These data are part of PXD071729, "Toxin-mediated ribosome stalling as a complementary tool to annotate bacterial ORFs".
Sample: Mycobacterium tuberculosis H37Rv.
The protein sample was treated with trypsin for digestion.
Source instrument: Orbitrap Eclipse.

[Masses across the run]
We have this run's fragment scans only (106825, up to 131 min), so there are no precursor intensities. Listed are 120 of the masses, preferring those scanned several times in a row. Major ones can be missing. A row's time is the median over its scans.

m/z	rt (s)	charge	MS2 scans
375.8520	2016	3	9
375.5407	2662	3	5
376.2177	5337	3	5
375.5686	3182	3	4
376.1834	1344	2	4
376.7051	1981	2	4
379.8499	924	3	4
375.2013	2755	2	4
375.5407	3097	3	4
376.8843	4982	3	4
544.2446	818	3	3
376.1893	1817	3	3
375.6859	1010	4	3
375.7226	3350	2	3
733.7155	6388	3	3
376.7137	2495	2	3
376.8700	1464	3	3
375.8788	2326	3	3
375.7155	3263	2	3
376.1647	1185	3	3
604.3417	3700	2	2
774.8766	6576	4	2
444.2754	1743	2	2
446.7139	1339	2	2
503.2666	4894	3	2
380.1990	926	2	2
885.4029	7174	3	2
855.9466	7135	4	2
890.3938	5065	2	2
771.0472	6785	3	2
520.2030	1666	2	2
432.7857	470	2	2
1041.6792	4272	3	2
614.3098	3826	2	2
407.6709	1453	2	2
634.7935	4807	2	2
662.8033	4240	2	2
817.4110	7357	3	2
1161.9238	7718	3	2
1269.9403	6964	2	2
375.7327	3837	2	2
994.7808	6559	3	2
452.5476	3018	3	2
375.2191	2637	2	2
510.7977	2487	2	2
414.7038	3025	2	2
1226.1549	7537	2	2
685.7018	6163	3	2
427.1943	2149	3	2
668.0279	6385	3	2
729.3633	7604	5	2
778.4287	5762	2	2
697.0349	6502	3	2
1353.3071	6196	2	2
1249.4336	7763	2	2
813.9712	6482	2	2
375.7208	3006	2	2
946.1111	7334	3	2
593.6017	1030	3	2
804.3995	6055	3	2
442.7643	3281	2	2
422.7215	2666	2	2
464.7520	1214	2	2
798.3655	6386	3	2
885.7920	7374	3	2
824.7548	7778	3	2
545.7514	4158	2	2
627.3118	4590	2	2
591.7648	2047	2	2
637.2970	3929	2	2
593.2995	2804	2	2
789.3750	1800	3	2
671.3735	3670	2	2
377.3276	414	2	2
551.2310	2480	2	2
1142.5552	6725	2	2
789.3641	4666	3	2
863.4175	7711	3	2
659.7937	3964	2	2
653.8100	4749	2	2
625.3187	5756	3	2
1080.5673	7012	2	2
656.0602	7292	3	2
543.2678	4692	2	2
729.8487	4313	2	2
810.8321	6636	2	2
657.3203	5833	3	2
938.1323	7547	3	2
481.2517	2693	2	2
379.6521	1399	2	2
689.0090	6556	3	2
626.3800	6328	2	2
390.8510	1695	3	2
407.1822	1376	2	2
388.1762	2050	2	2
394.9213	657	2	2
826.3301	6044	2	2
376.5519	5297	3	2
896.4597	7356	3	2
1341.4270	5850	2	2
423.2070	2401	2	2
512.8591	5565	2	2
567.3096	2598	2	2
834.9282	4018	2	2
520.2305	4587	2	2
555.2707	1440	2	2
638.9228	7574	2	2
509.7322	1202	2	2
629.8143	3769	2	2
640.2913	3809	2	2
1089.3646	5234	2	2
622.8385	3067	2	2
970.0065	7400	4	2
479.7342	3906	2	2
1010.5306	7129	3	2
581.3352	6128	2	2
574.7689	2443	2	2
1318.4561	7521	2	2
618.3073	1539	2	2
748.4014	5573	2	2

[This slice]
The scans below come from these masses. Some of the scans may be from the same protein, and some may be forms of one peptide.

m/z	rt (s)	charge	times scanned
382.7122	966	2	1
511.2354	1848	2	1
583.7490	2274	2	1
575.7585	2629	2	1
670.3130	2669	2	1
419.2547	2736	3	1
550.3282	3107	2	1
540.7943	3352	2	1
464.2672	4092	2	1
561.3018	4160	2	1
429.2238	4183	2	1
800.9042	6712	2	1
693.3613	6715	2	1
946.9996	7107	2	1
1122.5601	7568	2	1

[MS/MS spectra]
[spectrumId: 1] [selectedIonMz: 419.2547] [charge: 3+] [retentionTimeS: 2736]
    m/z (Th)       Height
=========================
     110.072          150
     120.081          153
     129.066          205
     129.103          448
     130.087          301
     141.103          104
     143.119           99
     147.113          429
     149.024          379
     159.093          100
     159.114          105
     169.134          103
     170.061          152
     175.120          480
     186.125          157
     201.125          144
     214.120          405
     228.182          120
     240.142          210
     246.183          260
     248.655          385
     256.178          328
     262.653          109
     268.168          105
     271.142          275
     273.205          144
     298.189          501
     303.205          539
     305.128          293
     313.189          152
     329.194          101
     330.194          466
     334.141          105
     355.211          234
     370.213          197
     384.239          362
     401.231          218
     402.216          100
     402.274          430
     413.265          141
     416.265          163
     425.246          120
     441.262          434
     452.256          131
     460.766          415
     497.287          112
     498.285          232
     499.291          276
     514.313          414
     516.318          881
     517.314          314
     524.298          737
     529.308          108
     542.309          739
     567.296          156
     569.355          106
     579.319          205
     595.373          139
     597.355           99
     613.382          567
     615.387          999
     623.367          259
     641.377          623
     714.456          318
Ranking: {"RVQGTVVNVGVK": "99%"}
From: Carboxylic ester hydrolase LipN (lipN, P95125)
Peaks accounted for: 147.11 y1, 246.18 y2, 303.21 y3, 402.27 y4, 516.32 y5, 615.39 y6, 714.46 y7, 256.18 b2, 384.24 b3, 441.26 b4, 542.31 b5, 641.38 b6, 129.10 y1-18, 130.09 y1-17, 499.29 y5-17, 120.08 b2-17^2, 524.30 b5-18, 262.65 b5-18^2, 623.37 b6-18, 228.18 a2, 413.27 a4, 514.31 a5, 613.38 a6, 186.13 internal VN-28, 201.13 internal TV, 214.12 internal VN, 271.14 internal NVG, 313.19 internal VVN, 370.21 internal VNVG

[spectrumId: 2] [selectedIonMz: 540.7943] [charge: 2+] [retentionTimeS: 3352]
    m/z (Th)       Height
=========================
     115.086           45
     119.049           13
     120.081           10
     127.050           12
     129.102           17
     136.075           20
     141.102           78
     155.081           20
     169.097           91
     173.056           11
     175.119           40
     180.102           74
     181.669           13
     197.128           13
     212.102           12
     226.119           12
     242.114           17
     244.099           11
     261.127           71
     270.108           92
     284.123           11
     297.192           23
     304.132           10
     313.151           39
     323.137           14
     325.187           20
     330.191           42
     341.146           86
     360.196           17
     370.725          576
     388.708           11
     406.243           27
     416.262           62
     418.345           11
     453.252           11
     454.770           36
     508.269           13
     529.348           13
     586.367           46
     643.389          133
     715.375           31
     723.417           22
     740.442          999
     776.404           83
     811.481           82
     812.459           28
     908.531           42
Ranking: {"GDPAPGGIGAIR": "99%"}
From: Conserved protein (Rv1919c, O53961)
Peaks accounted for: 175.12 y1, 416.26 y4, 529.35 y5, 586.37 y6, 643.39 y7, 740.44 y8, 370.73 y8^2, 811.48 y9, 406.24 y9^2, 908.53 y10, 454.77 y10^2, 173.06 b2, 270.11 b3, 341.15 b4, 723.42 y8-17, 323.14 b4-18, 242.11 a3, 313.15 a4, 141.10 internal PA-28, 155.08 internal PG, 169.10 internal PA, 212.10 internal PGG, 226.12 internal APG, 284.12 internal DPA, 325.19 internal PGGI

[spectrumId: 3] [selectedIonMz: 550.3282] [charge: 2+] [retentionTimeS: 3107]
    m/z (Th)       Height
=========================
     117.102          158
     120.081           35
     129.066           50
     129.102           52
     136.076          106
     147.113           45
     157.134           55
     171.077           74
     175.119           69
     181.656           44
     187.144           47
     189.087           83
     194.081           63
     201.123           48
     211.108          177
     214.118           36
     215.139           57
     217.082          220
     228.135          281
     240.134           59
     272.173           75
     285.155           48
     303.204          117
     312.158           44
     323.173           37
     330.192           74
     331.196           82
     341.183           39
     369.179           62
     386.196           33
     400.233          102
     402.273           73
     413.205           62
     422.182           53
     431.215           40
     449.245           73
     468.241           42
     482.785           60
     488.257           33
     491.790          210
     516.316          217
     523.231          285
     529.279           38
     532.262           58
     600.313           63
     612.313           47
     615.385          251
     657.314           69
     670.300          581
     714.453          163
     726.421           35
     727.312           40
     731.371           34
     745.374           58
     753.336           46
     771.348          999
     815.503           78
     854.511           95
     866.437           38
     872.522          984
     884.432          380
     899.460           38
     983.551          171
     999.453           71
Against scan 1, the neutral mass is about 156.10 Da lighter. Recurring here: scan 1's y1, y3, y4, y5, y6 and y7. Shifted by that mass: scan 1's b3 to 228.14 (b2 here), b4 to 285.16 (b3 here).
Ranking: {"VQGTVVNVGVK": "99%"}
From: Carboxylic ester hydrolase LipN (lipN, P95125)
Peaks accounted for: 147.11 y1, 303.20 y3, 402.27 y4, 516.32 y5, 615.39 y6, 714.45 y7, 815.50 y8, 872.52 y9, 228.14 b2, 285.16 b3, 129.10 y1-18, 854.51 y9-18, 983.55 y10-17, 491.79 y10-18^2, 211.11 b2-17, 369.18 b4-17, 468.24 b5-17
Probable second peptide in the scan: TDITFTC(cam)SR [z=2] - 175.12 y1, 217.08 b2, 422.18 y3, 431.22 b4, 523.23 y4, 670.30 y5, 771.35 y6, 884.43 y7, 999.45 y8

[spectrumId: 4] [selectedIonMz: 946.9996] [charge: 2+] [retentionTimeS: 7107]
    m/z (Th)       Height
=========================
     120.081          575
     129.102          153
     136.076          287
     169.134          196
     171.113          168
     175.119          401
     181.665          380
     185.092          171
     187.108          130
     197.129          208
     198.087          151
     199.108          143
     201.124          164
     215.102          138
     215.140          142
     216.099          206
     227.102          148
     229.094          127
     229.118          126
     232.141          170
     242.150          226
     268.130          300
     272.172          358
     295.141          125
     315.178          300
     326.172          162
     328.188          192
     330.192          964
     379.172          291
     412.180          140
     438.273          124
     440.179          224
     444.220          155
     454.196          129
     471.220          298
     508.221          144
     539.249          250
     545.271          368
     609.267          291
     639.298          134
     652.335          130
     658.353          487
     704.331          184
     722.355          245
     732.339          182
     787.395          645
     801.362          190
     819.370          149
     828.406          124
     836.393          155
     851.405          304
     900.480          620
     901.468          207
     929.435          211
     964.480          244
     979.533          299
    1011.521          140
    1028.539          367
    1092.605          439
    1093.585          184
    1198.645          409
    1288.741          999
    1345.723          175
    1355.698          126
Ranking: {"YEGGPTPVLQW(kyn)LLYPR": "35%"}
From: Carboxylic ester hydrolase LipN (lipN, P95125), if the peptide is right
Peaks accounted for: 175.12 y1, 272.17 y2, 979.53 y7, 1092.61 y8, 1288.74 y10, 801.36 b8, 136.08 imm(Y)

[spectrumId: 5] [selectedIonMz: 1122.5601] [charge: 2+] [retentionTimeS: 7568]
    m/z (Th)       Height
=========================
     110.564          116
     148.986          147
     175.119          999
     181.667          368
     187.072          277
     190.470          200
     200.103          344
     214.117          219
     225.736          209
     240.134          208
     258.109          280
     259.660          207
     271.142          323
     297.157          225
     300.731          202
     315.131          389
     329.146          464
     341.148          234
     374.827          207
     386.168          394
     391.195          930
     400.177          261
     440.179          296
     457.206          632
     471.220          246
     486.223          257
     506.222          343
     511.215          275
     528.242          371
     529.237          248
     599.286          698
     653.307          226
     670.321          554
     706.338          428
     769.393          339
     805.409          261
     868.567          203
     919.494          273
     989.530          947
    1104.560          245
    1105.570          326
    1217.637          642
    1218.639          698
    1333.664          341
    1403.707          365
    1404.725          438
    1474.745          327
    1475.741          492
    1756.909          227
Ranking: no confident match
Part of the spectrum fits: DAQAAAAAVAADIDALVSLDTDR [z=2] - 175.12 y1, 187.07 b2, 315.13 b3, 386.17 b4, 391.20 y3, 457.21 b5, 506.22 y4, 528.24 b6, 706.34 y6, 805.41 y7, 989.53 y9, 1104.56 y10, 1217.64 y11, 1403.71 y13, 1474.75 y14

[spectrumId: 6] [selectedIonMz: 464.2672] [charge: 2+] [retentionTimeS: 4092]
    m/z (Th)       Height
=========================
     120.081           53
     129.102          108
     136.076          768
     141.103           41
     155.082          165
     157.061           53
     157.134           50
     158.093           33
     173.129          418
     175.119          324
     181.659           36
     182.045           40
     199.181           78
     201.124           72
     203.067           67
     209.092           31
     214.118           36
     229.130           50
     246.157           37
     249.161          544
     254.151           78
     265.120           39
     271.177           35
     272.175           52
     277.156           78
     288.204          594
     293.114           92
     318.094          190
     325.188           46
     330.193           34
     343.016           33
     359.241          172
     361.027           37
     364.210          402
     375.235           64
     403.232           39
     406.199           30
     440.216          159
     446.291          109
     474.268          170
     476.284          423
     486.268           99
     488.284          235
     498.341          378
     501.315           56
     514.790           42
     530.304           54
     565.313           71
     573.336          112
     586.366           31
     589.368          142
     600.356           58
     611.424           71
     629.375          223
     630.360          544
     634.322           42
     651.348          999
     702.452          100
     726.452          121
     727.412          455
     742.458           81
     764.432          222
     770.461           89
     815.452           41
Ranking: {"SLPGVADLR": "99%"}
From: Carboxylic ester hydrolase LipN (lipN, P95125)
Peaks accounted for: 175.12 y1, 288.20 y2, 403.23 y3, 474.27 y4, 573.34 y5, 630.36 y6, 727.41 y7, 364.21 y7^2, 201.12 b2, 158.09 y1-17, 271.18 y2-17, 173.13 a2, 254.15 internal PGV, 325.19 internal PGVA, 440.22 internal PGVAD
Probable second peptide in the scan: YLYEIAR [z=2] - 246.16 y2, 277.16 b2, 359.24 y3, 488.28 y4, 651.35 y5, 764.43 y6

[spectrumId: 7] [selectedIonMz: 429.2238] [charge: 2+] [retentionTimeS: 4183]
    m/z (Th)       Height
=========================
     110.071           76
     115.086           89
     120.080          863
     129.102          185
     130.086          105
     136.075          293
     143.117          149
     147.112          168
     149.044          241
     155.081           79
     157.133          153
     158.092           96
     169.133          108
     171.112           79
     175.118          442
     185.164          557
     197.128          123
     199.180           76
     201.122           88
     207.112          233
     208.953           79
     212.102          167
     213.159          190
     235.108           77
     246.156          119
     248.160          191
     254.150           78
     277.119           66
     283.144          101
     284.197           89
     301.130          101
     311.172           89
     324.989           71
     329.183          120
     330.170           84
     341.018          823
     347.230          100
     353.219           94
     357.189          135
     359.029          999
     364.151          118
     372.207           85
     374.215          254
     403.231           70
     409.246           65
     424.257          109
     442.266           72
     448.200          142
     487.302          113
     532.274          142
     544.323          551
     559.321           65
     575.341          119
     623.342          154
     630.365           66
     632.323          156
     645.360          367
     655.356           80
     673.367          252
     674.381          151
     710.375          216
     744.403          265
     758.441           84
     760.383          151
Ranking: {"FSFEVTK": "99%"}
From: Conserved protein (Rv1919c, O53961)
Peaks accounted for: 147.11 y1, 248.16 y2, 347.23 y3, 623.34 y5, 710.38 y6, 235.11 b2, 129.10 y1-18, 130.09 y1-17, 207.11 a2, 120.08 imm(F)

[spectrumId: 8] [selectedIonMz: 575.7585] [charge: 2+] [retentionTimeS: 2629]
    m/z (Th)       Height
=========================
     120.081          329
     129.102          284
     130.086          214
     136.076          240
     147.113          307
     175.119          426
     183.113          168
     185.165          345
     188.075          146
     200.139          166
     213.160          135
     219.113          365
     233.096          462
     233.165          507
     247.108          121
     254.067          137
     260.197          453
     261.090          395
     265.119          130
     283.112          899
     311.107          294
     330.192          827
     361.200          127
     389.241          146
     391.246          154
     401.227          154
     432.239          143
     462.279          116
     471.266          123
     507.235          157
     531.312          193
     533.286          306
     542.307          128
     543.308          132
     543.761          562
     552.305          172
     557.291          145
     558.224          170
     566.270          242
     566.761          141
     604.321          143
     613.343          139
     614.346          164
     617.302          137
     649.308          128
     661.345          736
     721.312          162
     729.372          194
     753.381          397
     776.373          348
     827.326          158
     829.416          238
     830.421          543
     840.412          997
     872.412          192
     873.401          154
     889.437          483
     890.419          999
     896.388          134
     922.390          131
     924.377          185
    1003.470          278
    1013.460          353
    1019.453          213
Ranking: {"MENDGATAWR": "90%"}
From: Conserved alanine rich protein (Rv2844, I6Y1V1)
Peaks accounted for: 175.12 y1, 361.20 y2, 432.24 y3, 533.29 y4, 604.32 y5, 661.35 y6, 776.37 y7, 890.42 y8, 1019.45 y9, 261.09 b2, 872.41 y8-18, 873.40 y8-17, 233.10 a2

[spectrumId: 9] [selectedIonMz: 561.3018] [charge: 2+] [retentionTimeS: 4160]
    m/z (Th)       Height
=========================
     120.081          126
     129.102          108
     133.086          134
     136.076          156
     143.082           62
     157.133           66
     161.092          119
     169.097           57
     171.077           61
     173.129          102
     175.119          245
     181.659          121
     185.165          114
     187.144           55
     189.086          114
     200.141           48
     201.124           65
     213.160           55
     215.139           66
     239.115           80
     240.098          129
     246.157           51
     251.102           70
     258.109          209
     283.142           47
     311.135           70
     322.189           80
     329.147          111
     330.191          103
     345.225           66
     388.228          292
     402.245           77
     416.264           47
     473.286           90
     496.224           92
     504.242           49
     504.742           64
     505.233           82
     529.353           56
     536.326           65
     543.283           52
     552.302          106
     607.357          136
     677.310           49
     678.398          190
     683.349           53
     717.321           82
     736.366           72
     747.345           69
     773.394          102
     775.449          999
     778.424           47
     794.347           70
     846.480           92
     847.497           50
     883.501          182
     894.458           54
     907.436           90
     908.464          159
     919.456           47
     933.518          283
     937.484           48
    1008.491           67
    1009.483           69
Ranking: {"TSSAPAATLFR": "99%"}
From: Conserved protein (Rv1919c, O53961)
Peaks accounted for: 175.12 y1, 322.19 y2, 536.33 y4, 607.36 y5, 678.40 y6, 775.45 y7, 388.23 y7^2, 846.48 y8, 933.52 y9, 189.09 b2, 171.08 b2-18, 258.11 b3-18, 329.15 b4-18, 161.09 a2, 552.30 precursor-18^2, 143.08 internal AA, 169.10 internal AP, 187.14 internal TL-28, 215.14 internal TL, 120.08 imm(F)

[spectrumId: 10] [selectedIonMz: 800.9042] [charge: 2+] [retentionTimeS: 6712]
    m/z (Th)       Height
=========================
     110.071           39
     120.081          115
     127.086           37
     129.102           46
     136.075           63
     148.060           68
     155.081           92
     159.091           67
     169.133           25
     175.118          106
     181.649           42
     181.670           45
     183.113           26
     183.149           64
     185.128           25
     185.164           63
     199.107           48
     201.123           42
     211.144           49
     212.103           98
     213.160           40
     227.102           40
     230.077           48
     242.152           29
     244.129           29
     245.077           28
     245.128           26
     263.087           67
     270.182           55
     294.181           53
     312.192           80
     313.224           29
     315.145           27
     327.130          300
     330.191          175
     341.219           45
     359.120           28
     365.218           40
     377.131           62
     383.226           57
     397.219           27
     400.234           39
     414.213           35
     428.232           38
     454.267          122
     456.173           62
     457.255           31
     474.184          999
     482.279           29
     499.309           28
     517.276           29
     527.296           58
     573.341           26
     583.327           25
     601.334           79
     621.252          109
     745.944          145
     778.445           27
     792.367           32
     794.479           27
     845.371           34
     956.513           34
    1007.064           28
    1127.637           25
Ranking: {"VLGAWPITAAFPGGDE": "99%"}
From: Conserved alanine rich protein (Rv2844, I6Y1V1)
Peaks accounted for: 148.06 y1, 263.09 y2, 377.13 y4, 474.18 y5, 621.25 y6, 213.16 b2, 270.18 b3, 341.22 b4, 527.30 b5, 1127.64 b11, 245.08 y2-18, 359.12 y4-18, 456.17 y5-18, 185.16 a2, 313.22 a4, 127.09 internal PG-28, 155.08 internal PG, 183.15 internal PI-28, 211.14 internal PI, 212.10 internal PGG, 230.08 internal GGD, 242.15 internal LGA, 244.13 internal TAA, 245.13 internal FP, 294.18 internal PIT-18, 312.19 internal PIT, 315.15 internal GAW, 327.13 internal PGGD, 383.23 internal PITA, 428.23 internal LGAW, 454.27 internal PITAA, 601.33 internal PITAAF, 120.08 imm(F), 159.09 imm(W)

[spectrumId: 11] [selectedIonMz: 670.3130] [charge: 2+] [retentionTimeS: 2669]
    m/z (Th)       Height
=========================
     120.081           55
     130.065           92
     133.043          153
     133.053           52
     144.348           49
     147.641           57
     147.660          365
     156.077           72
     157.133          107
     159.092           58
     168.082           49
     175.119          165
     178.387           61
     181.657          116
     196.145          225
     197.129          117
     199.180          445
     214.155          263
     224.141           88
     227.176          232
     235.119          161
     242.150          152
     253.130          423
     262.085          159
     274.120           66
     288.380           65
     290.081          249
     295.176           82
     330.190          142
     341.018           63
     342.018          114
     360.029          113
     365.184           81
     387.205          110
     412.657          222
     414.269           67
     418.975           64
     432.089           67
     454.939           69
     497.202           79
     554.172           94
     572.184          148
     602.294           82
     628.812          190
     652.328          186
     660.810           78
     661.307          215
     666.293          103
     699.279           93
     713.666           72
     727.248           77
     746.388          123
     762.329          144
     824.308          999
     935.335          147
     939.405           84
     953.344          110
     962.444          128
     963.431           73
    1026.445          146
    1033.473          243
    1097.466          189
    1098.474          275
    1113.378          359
Ranking: {"QIASLC(cam)AM(ox)SGER via the M+1 peak": "75%"}
From: Conserved protein (Rv2161c, O06216), if the peptide is right
Peaks accounted for: 175.12 y1, 666.29 y6, 939.41 y8, 1026.45 y9, 1097.47 y10, 242.15 b2, 602.29 y6-64, 962.44 y9-64, 1033.47 y10-64, 224.14 b2-18, 295.18 b3-18, 214.16 a2, 660.81 precursor-18^2, 661.31 precursor-17^2, 133.04 imm(C(cam)), 1098.47 y10+i

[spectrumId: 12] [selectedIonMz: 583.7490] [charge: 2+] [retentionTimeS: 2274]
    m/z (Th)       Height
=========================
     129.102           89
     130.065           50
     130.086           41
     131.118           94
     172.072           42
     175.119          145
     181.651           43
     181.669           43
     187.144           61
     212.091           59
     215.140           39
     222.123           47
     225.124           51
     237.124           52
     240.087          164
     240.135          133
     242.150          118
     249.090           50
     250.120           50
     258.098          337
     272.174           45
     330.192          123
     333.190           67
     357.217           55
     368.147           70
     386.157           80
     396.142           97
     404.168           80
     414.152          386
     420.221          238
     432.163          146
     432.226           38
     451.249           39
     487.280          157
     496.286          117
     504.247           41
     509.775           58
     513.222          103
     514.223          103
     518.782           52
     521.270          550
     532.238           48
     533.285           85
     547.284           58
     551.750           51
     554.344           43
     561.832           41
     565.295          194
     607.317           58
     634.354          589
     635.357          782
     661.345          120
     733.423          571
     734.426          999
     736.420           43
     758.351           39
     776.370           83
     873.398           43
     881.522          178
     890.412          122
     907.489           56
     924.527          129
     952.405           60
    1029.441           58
Relative to scan 8, the neutral mass is about 15.98 Da heavier. The peaks in common include that scan's y1, y4, y6, y7 and y8.
Ranking: {"M(ox)ENDGATAWR": "90%"}
From: Conserved alanine rich protein (Rv2844, I6Y1V1)
Peaks accounted for: 175.12 y1, 533.29 y4, 661.35 y6, 776.37 y7, 890.41 y8, 249.09 a2, 551.75 precursor-64^2

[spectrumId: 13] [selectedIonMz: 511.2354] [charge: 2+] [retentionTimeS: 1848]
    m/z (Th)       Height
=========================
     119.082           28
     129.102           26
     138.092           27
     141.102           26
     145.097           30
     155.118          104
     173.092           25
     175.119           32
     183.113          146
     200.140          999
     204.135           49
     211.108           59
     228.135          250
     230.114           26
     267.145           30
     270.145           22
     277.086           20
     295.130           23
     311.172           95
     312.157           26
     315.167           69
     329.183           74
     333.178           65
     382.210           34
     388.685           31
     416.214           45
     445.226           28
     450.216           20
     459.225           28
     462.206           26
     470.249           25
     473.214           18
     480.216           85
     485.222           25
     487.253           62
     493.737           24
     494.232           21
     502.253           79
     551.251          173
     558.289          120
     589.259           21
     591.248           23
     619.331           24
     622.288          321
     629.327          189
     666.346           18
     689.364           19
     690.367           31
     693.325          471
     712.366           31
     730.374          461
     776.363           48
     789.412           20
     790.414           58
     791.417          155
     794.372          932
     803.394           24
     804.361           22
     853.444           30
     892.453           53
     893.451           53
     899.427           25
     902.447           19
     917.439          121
Ranking: {"M(ox)AGEEEALR": "90%"}
From: Probable transcriptional regulator (Rv1534, O08377)
Peaks accounted for: 175.12 y1, 803.39 y7
Probable second peptide in the scan: NLTAAAM(ox)EGK [z=2] - 204.14 y2, 228.14 b2, 329.18 b3, 333.18 y3, 480.22 y4, 551.25 y5, 622.29 y6, 693.33 y7, 794.37 y8

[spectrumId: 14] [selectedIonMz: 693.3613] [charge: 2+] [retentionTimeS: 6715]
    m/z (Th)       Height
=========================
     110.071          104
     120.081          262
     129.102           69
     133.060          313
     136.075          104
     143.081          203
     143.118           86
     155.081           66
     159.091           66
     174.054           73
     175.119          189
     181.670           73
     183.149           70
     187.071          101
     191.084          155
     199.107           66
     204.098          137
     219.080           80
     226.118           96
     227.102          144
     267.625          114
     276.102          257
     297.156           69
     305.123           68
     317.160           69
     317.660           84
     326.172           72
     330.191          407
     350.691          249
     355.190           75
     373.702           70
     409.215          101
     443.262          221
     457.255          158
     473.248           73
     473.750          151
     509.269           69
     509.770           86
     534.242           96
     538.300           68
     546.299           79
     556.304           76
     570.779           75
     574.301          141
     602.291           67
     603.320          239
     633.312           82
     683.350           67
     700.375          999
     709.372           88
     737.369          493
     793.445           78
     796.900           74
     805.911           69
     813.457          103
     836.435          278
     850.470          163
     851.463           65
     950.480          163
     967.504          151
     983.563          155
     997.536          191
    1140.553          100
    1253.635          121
Ranking: {"SMGLFGN(deam)GFLLTK": "75%"}
From: Carboxylic ester hydrolase LipN (lipN, P95125), if the peptide is right
Peaks accounted for: 793.45 y7, 850.47 y8, 997.54 y9, 219.08 b2, 276.10 b3, 129.10 y1-18, 191.08 a2, 120.08 imm(F)

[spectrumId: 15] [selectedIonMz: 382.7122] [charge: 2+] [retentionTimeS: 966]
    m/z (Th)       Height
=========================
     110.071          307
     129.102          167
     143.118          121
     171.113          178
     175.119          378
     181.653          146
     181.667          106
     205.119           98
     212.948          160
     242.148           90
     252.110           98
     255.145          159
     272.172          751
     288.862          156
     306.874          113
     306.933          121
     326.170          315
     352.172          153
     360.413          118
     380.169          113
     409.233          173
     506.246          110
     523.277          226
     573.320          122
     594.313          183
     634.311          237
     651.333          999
Ranking: {"LGANHPR": "99%"}
From: Carboxylic ester hydrolase LipN (lipN, P95125)
Peaks accounted for: 175.12 y1, 272.17 y2, 409.23 y3, 523.28 y4, 594.31 y5, 651.33 y6, 326.17 y6^2, 171.11 b2, 242.15 b3, 255.15 y2-17, 506.25 y4-17, 634.31 y6-17, 143.12 a2, 252.11 internal NH, 380.17 internal GANH, 110.07 imm(H)

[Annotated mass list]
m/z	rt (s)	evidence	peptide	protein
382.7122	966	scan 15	LGANHPR	lipN
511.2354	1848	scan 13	M(ox)AGEEEALR	Probable transcriptional regulator (O08377)
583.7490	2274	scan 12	M(ox)ENDGATAWR	Conserved alanine rich protein (I6Y1V1)
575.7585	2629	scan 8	MENDGATAWR	Conserved alanine rich protein (I6Y1V1)
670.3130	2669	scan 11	QIASLC(cam)AM(ox)SGER via the M+1 peak (uncertain)	Conserved protein (O06216), if the peptide is right
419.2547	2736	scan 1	RVQGTVVNVGVK	lipN
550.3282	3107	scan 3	VQGTVVNVGVK	lipN
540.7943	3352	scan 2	GDPAPGGIGAIR	Conserved protein (O53961)
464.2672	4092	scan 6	SLPGVADLR	lipN
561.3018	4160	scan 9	TSSAPAATLFR	Conserved protein (O53961)
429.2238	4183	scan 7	FSFEVTK	Conserved protein (O53961)
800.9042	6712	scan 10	VLGAWPITAAFPGGDE	Conserved alanine rich protein (I6Y1V1)
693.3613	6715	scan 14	SMGLFGN(deam)GFLLTK (uncertain)	lipN, if the peptide is right
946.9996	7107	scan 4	YEGGPTPVLQW(kyn)LLYPR (only a guess)	lipN, if the peptide is right
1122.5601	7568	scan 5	unknown	-

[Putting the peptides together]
- Scans 1, 3, 6 and 15: 4 peptides of Carboxylic ester hydrolase LipN (lipN, P95125). These scans cover residues 4-19 and 24-35 of its 376 residues. Scans 4 and 14 may belong here too.
- Scans 2, 7 and 9: 3 peptides of Conserved protein (Rv1919c, O53961). These scans cover residues 6-23 and 48-59 of its 154 residues.
- Scans 8, 10 and 12: 2 peptides of Conserved alanine rich protein (Rv2844, I6Y1V1). These scans cover residues 106-115 and 147-162 of its 162 residues.